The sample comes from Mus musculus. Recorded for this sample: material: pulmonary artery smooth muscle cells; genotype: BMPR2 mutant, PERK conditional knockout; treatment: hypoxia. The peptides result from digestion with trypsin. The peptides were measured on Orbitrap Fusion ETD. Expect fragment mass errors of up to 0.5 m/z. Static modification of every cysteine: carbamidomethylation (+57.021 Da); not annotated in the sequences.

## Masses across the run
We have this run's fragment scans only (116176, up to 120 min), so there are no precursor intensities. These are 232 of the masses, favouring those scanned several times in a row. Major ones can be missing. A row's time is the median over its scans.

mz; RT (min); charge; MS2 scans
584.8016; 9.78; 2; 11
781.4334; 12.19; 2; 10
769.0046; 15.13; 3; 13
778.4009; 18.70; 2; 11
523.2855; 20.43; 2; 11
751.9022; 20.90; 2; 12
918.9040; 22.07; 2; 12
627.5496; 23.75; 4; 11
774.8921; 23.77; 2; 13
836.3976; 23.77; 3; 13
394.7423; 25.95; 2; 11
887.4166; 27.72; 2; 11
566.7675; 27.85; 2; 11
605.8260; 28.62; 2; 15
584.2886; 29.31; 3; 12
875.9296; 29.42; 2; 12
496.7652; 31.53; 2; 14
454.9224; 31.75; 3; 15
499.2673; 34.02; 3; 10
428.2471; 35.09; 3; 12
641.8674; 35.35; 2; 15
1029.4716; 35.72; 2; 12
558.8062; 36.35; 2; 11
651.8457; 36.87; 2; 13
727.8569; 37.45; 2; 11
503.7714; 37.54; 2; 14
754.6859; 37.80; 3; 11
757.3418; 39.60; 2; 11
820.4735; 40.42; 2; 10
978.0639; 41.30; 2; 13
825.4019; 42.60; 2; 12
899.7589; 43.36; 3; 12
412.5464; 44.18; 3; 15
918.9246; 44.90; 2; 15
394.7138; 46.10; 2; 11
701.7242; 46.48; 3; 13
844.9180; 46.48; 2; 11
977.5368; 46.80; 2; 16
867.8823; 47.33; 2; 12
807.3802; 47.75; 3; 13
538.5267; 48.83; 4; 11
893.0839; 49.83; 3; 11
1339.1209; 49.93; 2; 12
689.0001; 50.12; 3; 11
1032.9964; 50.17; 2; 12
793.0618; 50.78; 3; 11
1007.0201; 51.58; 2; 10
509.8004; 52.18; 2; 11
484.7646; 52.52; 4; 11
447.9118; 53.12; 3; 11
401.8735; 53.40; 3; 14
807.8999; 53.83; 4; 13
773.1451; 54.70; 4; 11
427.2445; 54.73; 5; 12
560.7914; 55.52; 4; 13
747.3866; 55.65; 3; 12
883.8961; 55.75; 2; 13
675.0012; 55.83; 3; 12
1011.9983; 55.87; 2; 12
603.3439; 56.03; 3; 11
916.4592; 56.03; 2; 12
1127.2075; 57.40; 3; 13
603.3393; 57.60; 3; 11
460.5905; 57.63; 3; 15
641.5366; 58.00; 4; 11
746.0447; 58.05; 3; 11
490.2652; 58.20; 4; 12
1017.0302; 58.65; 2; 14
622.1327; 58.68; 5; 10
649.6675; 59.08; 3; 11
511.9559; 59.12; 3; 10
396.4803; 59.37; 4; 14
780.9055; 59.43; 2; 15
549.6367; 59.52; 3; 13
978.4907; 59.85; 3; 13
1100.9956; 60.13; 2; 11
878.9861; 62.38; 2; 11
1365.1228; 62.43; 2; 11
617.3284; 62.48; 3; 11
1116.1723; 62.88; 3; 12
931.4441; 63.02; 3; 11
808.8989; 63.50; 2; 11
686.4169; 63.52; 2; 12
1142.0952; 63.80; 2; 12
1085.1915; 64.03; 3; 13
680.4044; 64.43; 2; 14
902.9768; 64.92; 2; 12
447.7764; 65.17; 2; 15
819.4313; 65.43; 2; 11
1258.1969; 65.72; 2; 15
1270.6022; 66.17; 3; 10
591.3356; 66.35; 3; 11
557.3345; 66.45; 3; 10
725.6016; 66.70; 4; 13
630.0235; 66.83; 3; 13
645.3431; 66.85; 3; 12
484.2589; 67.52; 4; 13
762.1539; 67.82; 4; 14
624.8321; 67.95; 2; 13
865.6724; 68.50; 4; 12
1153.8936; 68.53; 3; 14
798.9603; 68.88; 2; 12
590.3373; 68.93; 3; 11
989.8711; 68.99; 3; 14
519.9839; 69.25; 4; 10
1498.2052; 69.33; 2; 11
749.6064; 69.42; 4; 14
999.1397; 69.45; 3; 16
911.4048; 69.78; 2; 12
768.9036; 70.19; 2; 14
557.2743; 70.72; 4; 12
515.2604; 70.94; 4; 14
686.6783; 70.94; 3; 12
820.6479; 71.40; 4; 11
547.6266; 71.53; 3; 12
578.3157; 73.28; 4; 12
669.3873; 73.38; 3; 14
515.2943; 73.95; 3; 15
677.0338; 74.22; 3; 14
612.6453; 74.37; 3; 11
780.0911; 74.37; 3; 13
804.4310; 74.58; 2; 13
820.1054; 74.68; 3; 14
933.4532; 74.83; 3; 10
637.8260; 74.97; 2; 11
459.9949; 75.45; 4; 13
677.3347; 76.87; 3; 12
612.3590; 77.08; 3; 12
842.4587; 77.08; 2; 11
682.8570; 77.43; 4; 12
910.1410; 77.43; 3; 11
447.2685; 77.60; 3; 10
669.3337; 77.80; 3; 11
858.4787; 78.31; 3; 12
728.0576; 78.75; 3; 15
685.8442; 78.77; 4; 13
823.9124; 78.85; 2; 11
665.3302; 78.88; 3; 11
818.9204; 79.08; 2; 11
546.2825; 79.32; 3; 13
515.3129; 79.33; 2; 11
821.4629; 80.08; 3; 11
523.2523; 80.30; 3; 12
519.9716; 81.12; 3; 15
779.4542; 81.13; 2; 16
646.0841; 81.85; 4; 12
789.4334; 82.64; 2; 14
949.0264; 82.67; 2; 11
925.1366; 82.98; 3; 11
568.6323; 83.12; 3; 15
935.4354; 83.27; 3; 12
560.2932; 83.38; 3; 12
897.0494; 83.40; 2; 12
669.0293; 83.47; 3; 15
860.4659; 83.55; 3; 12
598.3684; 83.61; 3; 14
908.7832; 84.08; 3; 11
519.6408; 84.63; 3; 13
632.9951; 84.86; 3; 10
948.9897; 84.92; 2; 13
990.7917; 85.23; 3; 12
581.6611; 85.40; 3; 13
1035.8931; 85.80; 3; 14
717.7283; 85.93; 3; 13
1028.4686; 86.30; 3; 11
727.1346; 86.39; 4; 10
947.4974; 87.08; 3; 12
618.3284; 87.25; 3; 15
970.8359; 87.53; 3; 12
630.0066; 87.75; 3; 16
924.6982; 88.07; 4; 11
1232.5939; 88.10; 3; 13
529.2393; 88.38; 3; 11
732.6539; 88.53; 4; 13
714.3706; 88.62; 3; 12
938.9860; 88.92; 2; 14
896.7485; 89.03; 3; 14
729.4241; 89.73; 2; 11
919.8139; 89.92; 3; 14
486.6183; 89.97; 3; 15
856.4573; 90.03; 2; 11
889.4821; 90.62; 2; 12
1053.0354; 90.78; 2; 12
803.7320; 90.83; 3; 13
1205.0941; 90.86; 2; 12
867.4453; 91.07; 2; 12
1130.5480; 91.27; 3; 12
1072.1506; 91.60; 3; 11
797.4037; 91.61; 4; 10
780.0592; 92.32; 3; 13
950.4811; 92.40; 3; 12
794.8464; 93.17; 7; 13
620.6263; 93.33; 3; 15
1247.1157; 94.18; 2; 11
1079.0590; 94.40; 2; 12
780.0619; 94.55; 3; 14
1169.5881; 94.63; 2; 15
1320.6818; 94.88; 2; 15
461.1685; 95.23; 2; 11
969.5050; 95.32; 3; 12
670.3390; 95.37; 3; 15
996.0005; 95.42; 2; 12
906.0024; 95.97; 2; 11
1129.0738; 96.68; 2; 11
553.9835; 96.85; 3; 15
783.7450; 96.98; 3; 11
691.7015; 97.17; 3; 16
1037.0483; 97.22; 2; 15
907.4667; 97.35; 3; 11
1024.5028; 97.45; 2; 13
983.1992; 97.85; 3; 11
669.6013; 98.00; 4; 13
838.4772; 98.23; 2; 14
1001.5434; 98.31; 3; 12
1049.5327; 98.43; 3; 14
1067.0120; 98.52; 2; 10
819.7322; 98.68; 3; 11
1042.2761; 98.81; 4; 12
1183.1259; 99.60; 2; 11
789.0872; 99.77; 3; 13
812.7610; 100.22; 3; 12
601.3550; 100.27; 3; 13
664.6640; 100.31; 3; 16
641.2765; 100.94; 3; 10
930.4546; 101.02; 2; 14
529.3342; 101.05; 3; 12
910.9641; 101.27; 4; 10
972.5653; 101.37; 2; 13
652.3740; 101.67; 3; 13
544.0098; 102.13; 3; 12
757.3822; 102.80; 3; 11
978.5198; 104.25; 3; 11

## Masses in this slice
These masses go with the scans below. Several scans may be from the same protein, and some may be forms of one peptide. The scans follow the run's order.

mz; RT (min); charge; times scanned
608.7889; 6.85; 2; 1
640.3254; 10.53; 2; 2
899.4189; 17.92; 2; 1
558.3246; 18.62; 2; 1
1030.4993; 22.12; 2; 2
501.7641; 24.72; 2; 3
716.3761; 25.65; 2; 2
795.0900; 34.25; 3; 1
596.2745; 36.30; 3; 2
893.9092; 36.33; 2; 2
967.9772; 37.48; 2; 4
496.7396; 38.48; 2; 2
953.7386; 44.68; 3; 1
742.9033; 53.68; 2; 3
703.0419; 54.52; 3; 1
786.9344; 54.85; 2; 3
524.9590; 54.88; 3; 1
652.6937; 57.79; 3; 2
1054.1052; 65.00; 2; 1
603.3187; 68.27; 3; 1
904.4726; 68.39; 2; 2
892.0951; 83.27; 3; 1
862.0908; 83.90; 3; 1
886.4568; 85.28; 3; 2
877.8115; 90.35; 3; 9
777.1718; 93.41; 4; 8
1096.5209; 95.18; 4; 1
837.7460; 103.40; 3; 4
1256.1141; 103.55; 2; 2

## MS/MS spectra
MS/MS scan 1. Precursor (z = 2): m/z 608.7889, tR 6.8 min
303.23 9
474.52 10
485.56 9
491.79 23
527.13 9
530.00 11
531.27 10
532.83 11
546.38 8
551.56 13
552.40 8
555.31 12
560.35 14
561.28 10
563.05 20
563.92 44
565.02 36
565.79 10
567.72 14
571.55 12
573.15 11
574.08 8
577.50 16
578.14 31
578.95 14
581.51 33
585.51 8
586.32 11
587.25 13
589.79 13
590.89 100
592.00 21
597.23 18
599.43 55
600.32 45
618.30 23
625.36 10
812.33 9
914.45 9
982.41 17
Ion assignments: 303.23 (y2), 491.79 (y9(2+)), 531.27 (y5), 618.30 (y6), 914.45 (b9), 982.41 (y9)
Rank 1: YASNYSGGNKR (0.99)
From: Phospholipid-transporting ATPase ABCA1 (Abca1, P41233)

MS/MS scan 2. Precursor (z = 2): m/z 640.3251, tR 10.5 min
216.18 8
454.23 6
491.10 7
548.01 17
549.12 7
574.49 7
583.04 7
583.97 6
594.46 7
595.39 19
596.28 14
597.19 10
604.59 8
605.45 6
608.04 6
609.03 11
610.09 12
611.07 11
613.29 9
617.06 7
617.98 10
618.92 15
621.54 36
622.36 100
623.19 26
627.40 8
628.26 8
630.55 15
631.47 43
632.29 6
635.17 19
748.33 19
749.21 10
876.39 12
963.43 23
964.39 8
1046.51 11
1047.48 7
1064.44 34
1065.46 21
Ion assignments: 216.18 (b2), 491.10 (y4), 631.47 (precursor-H2O(2+)), 635.17 (y6), 748.33 (y7), 749.21 (y7 M+1), 876.39 (y8), 963.43 (y9), 964.39 (y9 M+1), 1046.51 (y10-H2O), 1064.44 (y10), 1065.46 (y10 M+1)
Rank 1: SKTSQLSGGMQR (0.99)
From: Phospholipid-transporting ATPase ABCA1 (Abca1, P41233)

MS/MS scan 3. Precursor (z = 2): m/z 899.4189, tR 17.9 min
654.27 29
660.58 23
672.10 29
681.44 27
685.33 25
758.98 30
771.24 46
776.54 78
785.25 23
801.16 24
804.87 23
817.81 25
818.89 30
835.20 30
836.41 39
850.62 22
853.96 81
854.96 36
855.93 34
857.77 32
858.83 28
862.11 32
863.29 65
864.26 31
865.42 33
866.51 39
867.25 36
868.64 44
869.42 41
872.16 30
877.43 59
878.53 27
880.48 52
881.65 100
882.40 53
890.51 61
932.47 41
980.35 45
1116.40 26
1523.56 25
Ion assignments: 654.27 (a6), 776.54 (y13(2+)), 801.16 (b7-H2O), 866.51 (y7), 890.51 (precursor-H2O(2+)), 932.47 (b8), 1116.40 (y9), 1523.56 (b13)
Rank 1: MDTCSSHLNNSIYKK (0.90)
From: Proteinase-activated receptor 1 (F2r, P30558)

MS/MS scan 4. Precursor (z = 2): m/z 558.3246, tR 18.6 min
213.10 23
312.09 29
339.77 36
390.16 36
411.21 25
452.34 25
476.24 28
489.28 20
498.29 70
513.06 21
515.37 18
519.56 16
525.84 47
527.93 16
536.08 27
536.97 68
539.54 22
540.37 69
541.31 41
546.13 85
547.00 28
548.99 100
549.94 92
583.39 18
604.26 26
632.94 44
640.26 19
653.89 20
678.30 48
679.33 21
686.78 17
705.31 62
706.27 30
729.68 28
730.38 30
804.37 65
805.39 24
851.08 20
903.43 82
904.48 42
Ion assignments: 213.10 (b2), 312.09 (b3), 411.21 (b4), 452.34 (y9(2+)), 476.24 (y5), 548.99 (precursor-H2O(2+)), 604.26 (y6), 640.26 (b6), 705.31 (y7), 706.27 (y7 M+1), 804.37 (y8), 805.39 (y8 M+1), 903.43 (y9), 904.48 (y9 M+1)
Rank 1: VLVVTQGSNAK (0.99)
From: Complement C3 (C3, P01027)

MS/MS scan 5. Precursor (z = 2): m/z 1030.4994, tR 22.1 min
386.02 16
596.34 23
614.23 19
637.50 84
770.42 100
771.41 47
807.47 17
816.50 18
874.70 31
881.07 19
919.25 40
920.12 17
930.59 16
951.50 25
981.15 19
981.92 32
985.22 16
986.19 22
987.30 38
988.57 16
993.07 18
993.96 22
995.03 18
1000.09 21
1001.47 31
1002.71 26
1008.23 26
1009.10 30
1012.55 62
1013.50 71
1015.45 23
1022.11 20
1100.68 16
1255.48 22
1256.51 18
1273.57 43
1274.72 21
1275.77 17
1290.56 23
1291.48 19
Ion assignments: 637.50 (y12(2+)), 770.42 (y7), 771.41 (y7 M+1), 807.47 (y16-H2O(2+)), 816.50 (y16(2+)), 881.07 (y17(2+)), 981.15 (y19(2+)), 987.30 (b10), 1273.57 (y12), 1274.72 (y12 M+1), 1290.56 (b13), 1291.48 (b13 M+1)
Rank 1: VAEESGVDAETSDGTLPARR (0.90)
From: Phospholipid-transporting ATPase ABCA1 (Abca1, P41233)

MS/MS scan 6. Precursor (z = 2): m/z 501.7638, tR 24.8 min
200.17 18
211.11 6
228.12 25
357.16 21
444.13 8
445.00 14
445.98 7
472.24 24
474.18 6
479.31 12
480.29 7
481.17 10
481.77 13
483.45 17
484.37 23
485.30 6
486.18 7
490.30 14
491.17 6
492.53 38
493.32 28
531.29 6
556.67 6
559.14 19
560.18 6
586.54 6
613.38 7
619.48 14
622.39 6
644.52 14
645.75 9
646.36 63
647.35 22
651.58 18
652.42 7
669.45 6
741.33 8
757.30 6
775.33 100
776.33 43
Ion assignments: 200.17 (a2), 211.11 (b2-NH3), 228.12 (b2), 357.16 (b3), 444.13 (b4), 445.00 (y8(2+)), 472.24 (y4), 492.53 (precursor-H2O(2+)), 531.29 (b5), 559.14 (y5), 560.18 (y5 M+1), 646.36 (y6), 647.35 (y6 M+1), 741.33 (b7), 757.30 (y7-H2O), 775.33 (y7), 776.33 (y7 M+1)
Rank 1: NLESSPLSR (0.99)
From: Phospholipid-transporting ATPase ABCA1 (Abca1, P41233)

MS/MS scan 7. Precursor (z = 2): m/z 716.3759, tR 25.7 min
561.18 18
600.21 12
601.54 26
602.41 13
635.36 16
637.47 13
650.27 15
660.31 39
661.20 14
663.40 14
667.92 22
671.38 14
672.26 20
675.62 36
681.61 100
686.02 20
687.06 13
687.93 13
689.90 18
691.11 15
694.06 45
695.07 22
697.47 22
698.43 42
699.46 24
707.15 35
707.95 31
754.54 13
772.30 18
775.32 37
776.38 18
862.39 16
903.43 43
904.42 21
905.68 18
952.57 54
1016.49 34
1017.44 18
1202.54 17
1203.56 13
Ion assignments: 561.18 (y5), 660.31 (y6), 661.20 (y6 M+1), 707.15 (precursor-H2O(2+)), 772.30 (b7), 775.32 (y7), 776.38 (y7 M+1), 903.43 (y8), 904.42 (y8 M+1), 1016.49 (y9), 1017.44 (y9 M+1), 1202.54 (y11), 1203.56 (y11 M+1)
Rank 1: TQSVLKDVGAEER (0.99)
From: NADH:ubiquinone oxidoreductase core subunit V3 (Ndufv3, Q3U422)

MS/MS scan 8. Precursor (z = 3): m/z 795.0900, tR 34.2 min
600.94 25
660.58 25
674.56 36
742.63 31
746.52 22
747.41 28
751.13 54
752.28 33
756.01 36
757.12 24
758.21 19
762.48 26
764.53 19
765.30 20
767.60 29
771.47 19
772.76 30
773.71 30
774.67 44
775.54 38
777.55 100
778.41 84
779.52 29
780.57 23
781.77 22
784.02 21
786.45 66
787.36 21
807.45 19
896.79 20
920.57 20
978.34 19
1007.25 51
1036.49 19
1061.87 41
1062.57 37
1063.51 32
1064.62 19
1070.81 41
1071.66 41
Ion assignments: 600.94 (b11(2+)), 674.56 (b12(2+)), 756.01 (b13(2+)), 1036.49 (y9), 1070.81 (b19(2+))
Rank 1: LRAPPNATLEHFYQTSGKQPK (0.90)
From: Ceramide synthase 2 (Cers2, Q924Z4)

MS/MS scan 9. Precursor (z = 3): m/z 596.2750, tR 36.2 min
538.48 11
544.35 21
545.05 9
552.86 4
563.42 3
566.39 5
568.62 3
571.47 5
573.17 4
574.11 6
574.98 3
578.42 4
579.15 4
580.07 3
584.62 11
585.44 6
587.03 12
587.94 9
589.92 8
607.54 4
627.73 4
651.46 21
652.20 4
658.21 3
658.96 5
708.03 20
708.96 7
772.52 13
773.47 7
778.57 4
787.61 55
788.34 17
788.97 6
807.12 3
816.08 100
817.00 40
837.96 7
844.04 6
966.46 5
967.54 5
Ion assignments: 544.35 (y13(3+)), 651.46 (y10(2+)), 708.03 (y11(2+)), 772.52 (y12(2+)), 816.08 (y13(2+))
Rank 1: GVSEICMEEEPTHLR (0.90)
From: Phospholipid-transporting ATPase ABCA1 (Abca1, P41233)

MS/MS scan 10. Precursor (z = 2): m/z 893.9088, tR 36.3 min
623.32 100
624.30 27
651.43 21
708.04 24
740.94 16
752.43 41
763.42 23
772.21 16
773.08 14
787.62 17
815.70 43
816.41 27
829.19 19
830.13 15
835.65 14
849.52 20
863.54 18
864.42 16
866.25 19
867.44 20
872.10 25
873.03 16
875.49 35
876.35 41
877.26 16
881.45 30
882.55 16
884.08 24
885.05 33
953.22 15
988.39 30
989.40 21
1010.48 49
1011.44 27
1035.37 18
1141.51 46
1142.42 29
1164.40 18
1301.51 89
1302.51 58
Same neutral mass as scan 9, at another charge and at about the same time. Recurring here: scan 9's y10(2+), y11(2+) and y13(2+).
Ion assignments: 623.32 (y5), 624.30 (y5 M+1), 651.43 (y10(2+)), 708.04 (y11(2+)), 752.43 (y6), 815.70 (y13(2+)), 881.45 (y7), 882.55 (y7 M+1), 885.05 (precursor-H2O(2+)), 1010.48 (y8), 1011.44 (y8 M+1), 1035.37 (b9), 1141.51 (y9), 1142.42 (y9 M+1), 1164.40 (b10), 1301.51 (y10), 1302.51 (y10 M+1)
Rank 1: GVSEICMEEEPTHLR (0.99)
From: Phospholipid-transporting ATPase ABCA1 (Abca1, P41233)

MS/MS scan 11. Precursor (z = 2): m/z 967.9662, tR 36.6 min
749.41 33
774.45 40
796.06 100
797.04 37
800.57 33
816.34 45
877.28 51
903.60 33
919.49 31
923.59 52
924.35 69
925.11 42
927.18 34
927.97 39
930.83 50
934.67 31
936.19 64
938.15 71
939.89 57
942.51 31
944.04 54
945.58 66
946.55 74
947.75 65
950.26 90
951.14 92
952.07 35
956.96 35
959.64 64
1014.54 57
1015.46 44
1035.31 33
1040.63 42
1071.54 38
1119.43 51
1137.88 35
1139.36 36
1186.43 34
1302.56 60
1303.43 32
Ion assignments: 749.41 (y6), 796.06 (y13(2+)), 816.34 (b8), 1119.43 (y9), 1186.43 (b11)
Rank 1: GTADVTRDLQEMKEEGR (0.90)
From: Solute carrier family 2, facilitated glucose transporter member 1 (Slc2a1, P17809)

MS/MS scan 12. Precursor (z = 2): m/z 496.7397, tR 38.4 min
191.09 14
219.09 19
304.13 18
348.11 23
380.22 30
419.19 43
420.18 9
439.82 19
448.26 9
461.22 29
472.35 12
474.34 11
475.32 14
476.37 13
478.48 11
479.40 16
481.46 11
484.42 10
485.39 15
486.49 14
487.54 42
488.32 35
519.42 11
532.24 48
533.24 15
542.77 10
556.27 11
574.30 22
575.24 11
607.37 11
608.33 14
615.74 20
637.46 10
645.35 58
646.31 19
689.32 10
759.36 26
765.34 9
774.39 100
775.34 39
Ion assignments: 191.09 (a2), 219.09 (b2), 304.13 (y2), 348.11 (b3), 419.19 (y3), 420.18 (y3 M+1), 461.22 (b4), 487.54 (precursor-H2O(2+)), 532.24 (y4), 533.24 (y4 M+1), 556.27 (b5-H2O), 574.30 (b5), 575.24 (b5 M+1), 645.35 (y5), 646.31 (y5 M+1), 689.32 (b6), 774.39 (y6), 775.34 (y6 M+1)
Rank 1: SMELLDER (0.99)
From: Phospholipid-transporting ATPase ABCA1 (Abca1, P41233)

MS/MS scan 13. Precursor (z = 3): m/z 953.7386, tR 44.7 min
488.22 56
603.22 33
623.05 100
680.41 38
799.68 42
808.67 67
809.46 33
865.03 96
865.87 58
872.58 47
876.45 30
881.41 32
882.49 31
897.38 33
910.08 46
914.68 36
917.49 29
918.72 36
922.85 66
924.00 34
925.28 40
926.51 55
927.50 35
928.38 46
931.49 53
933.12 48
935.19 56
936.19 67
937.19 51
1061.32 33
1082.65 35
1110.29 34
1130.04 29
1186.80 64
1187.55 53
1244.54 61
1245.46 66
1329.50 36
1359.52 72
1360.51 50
Ion assignments: 488.22 (y4), 603.22 (y5), 680.41 (y12(2+)), 808.67 (b14(2+)), 876.45 (y23-H2O(3+) or y23-NH3(3+)), 1186.80 (b21(2+)), 1244.54 (y11), 1359.52 (y12), 1360.51 (y12 M+1)
Rank 1: QSCLHPFTEDDAVDPNDSDIDPESR (0.60)
From: Phospholipid-transporting ATPase ABCA1 (Abca1, P41233), if the peptide is right

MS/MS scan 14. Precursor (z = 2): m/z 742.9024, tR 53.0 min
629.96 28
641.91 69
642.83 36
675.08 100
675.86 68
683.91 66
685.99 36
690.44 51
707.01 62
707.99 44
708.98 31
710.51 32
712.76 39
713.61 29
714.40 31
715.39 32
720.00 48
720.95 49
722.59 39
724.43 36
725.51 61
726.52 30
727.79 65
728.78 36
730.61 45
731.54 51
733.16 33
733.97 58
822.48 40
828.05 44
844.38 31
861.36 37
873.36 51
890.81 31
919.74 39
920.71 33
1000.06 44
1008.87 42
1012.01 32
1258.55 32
Ion assignments: 629.96 (y12(2+)), 730.61 (y6), 733.97 (precursor-H2O(2+)), 844.38 (y7), 1258.55 (y12)
Rank 1: ILDGGGQNDILEIK (0.90)
From: Phospholipid-transporting ATPase ABCA1 (Abca1, P41233)

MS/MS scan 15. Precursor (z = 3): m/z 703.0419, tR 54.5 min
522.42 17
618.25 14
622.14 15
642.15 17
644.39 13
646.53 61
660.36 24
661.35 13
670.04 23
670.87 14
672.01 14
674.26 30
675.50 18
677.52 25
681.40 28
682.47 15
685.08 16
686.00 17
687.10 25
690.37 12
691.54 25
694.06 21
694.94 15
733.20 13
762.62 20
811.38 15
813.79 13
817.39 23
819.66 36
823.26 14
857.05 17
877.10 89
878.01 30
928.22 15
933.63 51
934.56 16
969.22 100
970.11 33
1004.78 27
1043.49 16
Ion assignments: 642.15 (y10(2+) or y5-H2O), 646.53 (y17(3+)), 660.36 (y5), 661.35 (y5 M+1), 677.52 (y11(2+)), 762.62 (y13(2+)), 819.66 (y14(2+)), 877.10 (y15(2+)), 933.63 (y16(2+)), 969.22 (y17(2+)), 1004.78 (y18(2+))
Rank 1: VAAIDNGLAFPLKHPDSWR (0.99)
From: Phosphatidylinositol 4-kinase type 2-alpha (Pi4k2a, Q2TBE6)

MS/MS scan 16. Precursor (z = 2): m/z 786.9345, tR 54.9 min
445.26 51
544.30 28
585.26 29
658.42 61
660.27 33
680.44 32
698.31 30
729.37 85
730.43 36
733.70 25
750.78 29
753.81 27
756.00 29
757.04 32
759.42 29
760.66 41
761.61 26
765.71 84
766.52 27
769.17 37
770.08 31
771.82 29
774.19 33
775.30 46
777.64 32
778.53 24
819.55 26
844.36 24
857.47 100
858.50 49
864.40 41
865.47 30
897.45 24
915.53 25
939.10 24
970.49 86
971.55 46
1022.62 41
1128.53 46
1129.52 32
Ion assignments: 445.26 (y4), 544.30 (y5), 585.26 (b6-H2O), 658.42 (y6), 698.31 (b7-H2O), 729.37 (y7), 730.43 (y7 M+1), 777.64 (precursor-H2O(2+)), 844.36 (b8), 857.47 (y8), 858.50 (y8 M+1), 897.45 (b9-H2O), 915.53 (b9), 970.49 (y9), 971.55 (y9 M+1), 1128.53 (b11), 1129.52 (b11 M+1)
Rank 1: STVDSLLQANVGLQK (0.90)
From: Phospholipid-transporting ATPase ABCA1 (Abca1, P41233)

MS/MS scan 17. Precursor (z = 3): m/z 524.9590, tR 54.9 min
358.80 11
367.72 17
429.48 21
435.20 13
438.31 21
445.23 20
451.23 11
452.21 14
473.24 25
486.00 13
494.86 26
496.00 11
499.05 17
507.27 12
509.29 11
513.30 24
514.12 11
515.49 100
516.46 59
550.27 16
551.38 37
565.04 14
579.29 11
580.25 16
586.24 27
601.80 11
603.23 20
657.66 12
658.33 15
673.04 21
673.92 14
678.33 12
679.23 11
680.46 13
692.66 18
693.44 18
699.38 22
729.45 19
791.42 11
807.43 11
Same neutral mass as scan 16, in a different charge state and at about the same time. Shared peaks include scan 16's y4, y6 and y7.
Ion assignments: 358.80 (b7(2+)), 429.48 (y8(2+)), 445.23 (y4), 486.00 (y9(2+)), 515.49 (b10(2+)), 565.04 (b11(2+)), 603.23 (b6), 658.33 (y6), 729.45 (y7)
Rank 1: STVDSLLQANVGLQK (0.90)
From: Phospholipid-transporting ATPase ABCA1 (Abca1, P41233)

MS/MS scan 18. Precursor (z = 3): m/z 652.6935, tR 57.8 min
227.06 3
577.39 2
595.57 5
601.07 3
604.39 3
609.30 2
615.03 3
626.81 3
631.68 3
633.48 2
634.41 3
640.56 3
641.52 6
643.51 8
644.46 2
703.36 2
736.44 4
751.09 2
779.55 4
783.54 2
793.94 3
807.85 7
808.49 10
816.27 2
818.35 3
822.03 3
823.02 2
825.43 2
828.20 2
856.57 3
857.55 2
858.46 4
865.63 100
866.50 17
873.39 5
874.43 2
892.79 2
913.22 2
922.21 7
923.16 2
Ion assignments: 227.06 (b2), 641.52 (b7), 751.09 (y13(2+)), 779.55 (y14(2+)), 865.63 (y16(2+)), 922.21 (y17(2+))
Rank 1: ILDGGGQNDILEIKELTK (0.90)
From: Phospholipid-transporting ATPase ABCA1 (Abca1, P41233)

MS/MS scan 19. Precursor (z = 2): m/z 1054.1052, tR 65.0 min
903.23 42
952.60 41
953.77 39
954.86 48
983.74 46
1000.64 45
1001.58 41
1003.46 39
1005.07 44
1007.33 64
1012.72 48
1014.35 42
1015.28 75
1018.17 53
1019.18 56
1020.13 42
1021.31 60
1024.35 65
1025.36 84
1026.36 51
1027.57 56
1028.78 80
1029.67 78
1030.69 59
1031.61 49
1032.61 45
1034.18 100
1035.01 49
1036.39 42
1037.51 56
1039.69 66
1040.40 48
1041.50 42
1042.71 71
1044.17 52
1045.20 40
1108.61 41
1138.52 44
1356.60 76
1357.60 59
Ion assignments: nothing assigned
Rank 1: no peptide assigned

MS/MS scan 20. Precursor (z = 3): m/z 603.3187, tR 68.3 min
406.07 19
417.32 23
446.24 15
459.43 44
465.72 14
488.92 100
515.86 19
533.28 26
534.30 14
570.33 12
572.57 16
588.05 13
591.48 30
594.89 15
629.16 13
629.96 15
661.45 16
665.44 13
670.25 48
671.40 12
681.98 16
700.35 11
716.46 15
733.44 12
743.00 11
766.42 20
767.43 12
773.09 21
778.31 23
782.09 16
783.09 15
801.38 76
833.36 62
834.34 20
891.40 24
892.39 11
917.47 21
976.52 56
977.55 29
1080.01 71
Ion assignments: 446.24 (y4), 459.43 (y9(2+)), 515.86 (y10(2+)), 533.28 (y5), 661.45 (y12(2+)), 681.98 (b12(2+)), 733.44 (y7), 773.09 (b14-H2O(2+) or y14-H2O(2+)), 778.31 (b6), 782.09 (y14(2+) or b14(2+)), 891.40 (b7), 892.39 (b7 M+1), 917.47 (y9)
Rank 1: NMLQYQLPSSLSSLAR (0.90)
From: Phospholipid-transporting ATPase ABCA1 (Abca1, P41233)

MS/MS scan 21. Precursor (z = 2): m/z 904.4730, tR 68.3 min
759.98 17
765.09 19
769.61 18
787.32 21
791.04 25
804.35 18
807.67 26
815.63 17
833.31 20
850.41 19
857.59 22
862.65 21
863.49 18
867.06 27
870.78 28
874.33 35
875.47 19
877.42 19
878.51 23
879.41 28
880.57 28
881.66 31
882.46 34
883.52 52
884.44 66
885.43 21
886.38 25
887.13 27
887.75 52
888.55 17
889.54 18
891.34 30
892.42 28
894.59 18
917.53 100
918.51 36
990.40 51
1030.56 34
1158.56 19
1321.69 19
Ion assignments: 874.33 (b7-NH3), 875.47 (b7-NH3 M+1), 891.34 (b7), 917.53 (y9), 918.51 (y9 M+1), 1030.56 (y10), 1158.56 (y11), 1321.69 (y12)
Rank 1: NMLQYQLPSSLSSLAR (0.90)
From: Phospholipid-transporting ATPase ABCA1 (Abca1, P41233)

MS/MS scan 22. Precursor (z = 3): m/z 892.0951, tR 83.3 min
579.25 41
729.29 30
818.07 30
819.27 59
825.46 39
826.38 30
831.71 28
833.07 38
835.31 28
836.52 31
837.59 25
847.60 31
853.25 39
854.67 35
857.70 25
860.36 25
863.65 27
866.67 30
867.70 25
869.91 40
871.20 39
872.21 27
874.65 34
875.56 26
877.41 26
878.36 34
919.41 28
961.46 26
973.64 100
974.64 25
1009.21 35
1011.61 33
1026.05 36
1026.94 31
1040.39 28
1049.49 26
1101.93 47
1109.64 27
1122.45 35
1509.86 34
Ion assignments: 579.25 (y4), 729.29 (b8), 831.71 (y14(2+)), 833.07 (b16-H2O(2+)), 860.36 (y7-H2O), 878.36 (y7), 973.64 (y16(2+))
Rank 1: AMPSAGTLPWVQGIICNANNPCFR (0.60)
From: Phospholipid-transporting ATPase ABCA1 (Abca1, P41233), if the peptide is right

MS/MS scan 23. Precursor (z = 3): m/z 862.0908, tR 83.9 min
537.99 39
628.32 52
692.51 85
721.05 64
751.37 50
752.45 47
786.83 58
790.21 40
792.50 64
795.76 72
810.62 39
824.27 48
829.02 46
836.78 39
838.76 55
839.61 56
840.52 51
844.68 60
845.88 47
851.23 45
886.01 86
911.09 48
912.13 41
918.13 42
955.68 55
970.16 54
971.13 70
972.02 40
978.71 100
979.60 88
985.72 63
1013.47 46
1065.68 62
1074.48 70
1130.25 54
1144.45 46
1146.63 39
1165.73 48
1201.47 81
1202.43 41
Ion assignments: nothing assigned
Rank 1: no confident match

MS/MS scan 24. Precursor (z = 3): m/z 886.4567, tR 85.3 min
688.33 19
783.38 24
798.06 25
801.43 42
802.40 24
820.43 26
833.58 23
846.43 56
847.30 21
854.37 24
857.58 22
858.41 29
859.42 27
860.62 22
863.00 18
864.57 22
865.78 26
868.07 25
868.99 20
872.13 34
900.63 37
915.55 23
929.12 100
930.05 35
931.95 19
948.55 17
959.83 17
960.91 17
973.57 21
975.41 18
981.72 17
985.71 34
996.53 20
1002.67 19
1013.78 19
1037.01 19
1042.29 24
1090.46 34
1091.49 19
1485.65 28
Ion assignments: 688.33 (b7), 783.38 (b8-H2O), 801.43 (b8), 802.40 (b8 M+1), 846.43 (y8), 847.30 (y8 M+1), 858.41 (b9), 863.00 (y16-H2O(2+)), 872.13 (y16(2+)), 900.63 (y17(2+)), 915.55 (b10), 929.12 (y18(2+)), 975.41 (y9), 985.71 (y19(2+)), 996.53 (b20-H2O(2+)), 1042.29 (y20(2+)), 1090.46 (y10), 1091.49 (y10 M+1)
Rank 1: LSTAMALIGGPPVVFLDEPTTGMDPK (0.90)
From: Phospholipid-transporting ATPase ABCA1 (Abca1, P41233)

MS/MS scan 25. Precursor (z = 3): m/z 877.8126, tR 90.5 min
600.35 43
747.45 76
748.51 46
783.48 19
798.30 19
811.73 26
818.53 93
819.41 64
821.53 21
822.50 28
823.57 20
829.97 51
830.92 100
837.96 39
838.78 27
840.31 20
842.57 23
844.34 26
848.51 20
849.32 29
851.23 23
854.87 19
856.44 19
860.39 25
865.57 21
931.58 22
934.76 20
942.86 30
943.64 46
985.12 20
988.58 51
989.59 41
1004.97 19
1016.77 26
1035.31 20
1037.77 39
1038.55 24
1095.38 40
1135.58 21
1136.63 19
Ion assignments: 600.35 (y6), 747.45 (y7), 748.51 (y7 M+1), 818.53 (y8), 822.50 (b15(2+)), 851.23 (b16(2+)), 931.58 (y9), 942.86 (b18(2+)), 988.58 (y10), 989.59 (y10 M+1), 1016.77 (b19(2+)), 1095.38 (y20(2+)), 1135.58 (y11), 1136.63 (y11 M+1)
Rank 1: IAGSNPDLKPVQEFFGLAFPGSVLK (0.90)
From: Phospholipid-transporting ATPase ABCA1 (Abca1, P41233)

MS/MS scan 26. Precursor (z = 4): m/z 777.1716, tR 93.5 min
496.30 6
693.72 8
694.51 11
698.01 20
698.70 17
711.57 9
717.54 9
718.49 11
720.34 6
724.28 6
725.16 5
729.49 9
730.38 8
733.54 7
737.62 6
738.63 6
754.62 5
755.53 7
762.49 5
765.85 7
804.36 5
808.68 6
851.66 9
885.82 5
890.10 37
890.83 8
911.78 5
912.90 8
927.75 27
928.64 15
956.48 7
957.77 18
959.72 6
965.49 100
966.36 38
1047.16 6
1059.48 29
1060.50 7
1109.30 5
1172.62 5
Ion assignments: nothing assigned
Rank 1: none found

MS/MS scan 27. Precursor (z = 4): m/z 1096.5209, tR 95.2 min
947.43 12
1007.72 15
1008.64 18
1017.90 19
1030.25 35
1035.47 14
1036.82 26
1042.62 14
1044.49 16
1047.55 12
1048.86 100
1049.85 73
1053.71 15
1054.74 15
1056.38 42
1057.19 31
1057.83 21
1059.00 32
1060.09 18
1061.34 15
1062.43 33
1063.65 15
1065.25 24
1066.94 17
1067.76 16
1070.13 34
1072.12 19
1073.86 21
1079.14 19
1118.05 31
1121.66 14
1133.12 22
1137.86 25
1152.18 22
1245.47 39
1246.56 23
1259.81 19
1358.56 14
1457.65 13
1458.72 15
Ion assignments: 1070.13 (y18(2+)), 1259.81 (y21(2+))
Rank 1: EISTLANNQCMATESVDHELGRCTNSVVKYELMRPSNK selected as M+1 (0.30); else EISTLAN[+0.9840]NQCMATESVDHELGRCTNSVVKYELMRPSNK (0.10); else EISTLANN[+0.9840]QCMATESVDHELGRCTNSVVKYELMRPSNK (0.10)
Deamidation and a 13C precursor both add about 1 Da.
From: Histone-lysine N-methyltransferase EHMT1 (Ehmt1, Q5DW34), if the peptide is right

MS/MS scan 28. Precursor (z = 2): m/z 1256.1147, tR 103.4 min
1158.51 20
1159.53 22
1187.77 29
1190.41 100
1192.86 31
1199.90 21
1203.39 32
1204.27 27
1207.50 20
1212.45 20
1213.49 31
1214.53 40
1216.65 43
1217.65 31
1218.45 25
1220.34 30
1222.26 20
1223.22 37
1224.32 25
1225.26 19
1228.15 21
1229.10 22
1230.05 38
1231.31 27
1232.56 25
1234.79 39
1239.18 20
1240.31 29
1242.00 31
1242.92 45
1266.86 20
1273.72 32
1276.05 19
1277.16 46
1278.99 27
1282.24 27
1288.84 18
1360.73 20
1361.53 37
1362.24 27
Ion assignments: 1158.51 (y10)
Rank 1: [+42.0106]-MLETAELYFNVDHGYLEGLVR (0.60)
From: V-type proton ATPase subunit d 2 (Atp6v0d2, Q80SY3), if the peptide is right

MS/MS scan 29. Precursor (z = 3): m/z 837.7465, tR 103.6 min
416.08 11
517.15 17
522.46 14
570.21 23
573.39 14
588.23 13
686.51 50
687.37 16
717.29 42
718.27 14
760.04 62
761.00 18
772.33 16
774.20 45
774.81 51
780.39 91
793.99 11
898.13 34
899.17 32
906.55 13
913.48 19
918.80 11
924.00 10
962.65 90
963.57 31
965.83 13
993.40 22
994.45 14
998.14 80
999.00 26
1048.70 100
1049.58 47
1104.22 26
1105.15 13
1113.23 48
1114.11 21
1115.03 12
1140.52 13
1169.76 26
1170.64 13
Ion assignments: 416.08 (b3), 517.15 (b4), 522.46 (y9(2+)), 570.21 (b5-H2O), 573.39 (y5), 588.23 (b5), 686.51 (y6 or y12(2+)), 717.29 (b6), 718.27 (b6 M+1), 760.04 (y13(2+)), 780.39 (y20(3+)), 898.13 (y15(2+)), 906.55 (y8), 913.48 (b15(2+)), 962.65 (y16(2+)), 993.40 (b8), 994.45 (b8 M+1), 998.14 (y17(2+)), 1048.70 (y18(2+)), 1104.22 (y19-H2O(2+)), 1113.23 (y19(2+)), 1140.52 (b9), 1169.76 (y20(2+))
Rank 1: [+42.0106]-MLETAELYFNVDHGYLEGLVR (0.99)
From: V-type proton ATPase subunit d 2 (Atp6v0d2, Q80SY3)

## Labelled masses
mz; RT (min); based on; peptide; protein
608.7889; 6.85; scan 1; YASNYSGGNKR; Abca1
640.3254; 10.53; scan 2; SKTSQLSGGMQR; Abca1
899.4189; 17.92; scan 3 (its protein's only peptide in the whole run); MDTCSSHLNNSIYKK; F2r (rests on one peptide)
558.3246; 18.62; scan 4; VLVVTQGSNAK; C3
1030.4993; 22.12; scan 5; VAEESGVDAETSDGTLPARR; Abca1
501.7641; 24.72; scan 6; NLESSPLSR; Abca1
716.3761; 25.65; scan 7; TQSVLKDVGAEER; Ndufv3
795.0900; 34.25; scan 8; LRAPPNATLEHFYQTSGKQPK; Cers2
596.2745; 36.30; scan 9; GVSEICMEEEPTHLR; Abca1
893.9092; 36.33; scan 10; GVSEICMEEEPTHLR; Abca1
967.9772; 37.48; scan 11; GTADVTRDLQEMKEEGR; Slc2a1
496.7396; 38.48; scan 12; SMELLDER; Abca1
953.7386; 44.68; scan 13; QSCLHPFTEDDAVDPNDSDIDPESR (uncertain); Abca1, if the peptide is right
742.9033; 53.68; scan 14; ILDGGGQNDILEIK; Abca1
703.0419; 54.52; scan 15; VAAIDNGLAFPLKHPDSWR; Pi4k2a
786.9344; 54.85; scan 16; STVDSLLQANVGLQK; Abca1
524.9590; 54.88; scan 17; STVDSLLQANVGLQK; Abca1
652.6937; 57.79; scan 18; ILDGGGQNDILEIKELTK; Abca1
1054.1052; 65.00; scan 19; unknown; -
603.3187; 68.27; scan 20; NMLQYQLPSSLSSLAR; Abca1
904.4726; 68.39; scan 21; NMLQYQLPSSLSSLAR; Abca1
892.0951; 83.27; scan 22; AMPSAGTLPWVQGIICNANNPCFR (uncertain); Abca1, if the peptide is right
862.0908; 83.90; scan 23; unknown; -
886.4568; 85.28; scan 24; LSTAMALIGGPPVVFLDEPTTGMDPK; Abca1
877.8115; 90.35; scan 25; IAGSNPDLKPVQEFFGLAFPGSVLK; Abca1
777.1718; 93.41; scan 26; unknown; -
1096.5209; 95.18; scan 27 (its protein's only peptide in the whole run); EISTLANNQCMATESVDHELGRCTNSVVKYELMRPSNK selected as M+1 (only a guess); Ehmt1, if the peptide is right (rests on one peptide)
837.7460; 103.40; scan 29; [+42.0106]-MLETAELYFNVDHGYLEGLVR; Atp6v0d2
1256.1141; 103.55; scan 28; [+42.0106]-MLETAELYFNVDHGYLEGLVR (uncertain); Atp6v0d2, if the peptide is right

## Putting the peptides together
- Scans 1, 2, 5, 6, 9, 10, 12, 14, 16, 17, 18, 20, 21, 24 and 25: 12 peptides of Phospholipid-transporting ATPase ABCA1 (Abca1, P41233). These scans cover residues 167-181, 361-369, 523-530, 882-896, 1028-1039, 1251-1270, 1902-1919, 2041-2051, 2053-2078, 2145-2169 and 2174-2189 of its 2261 residues. Scans 13 and 22 may belong here too.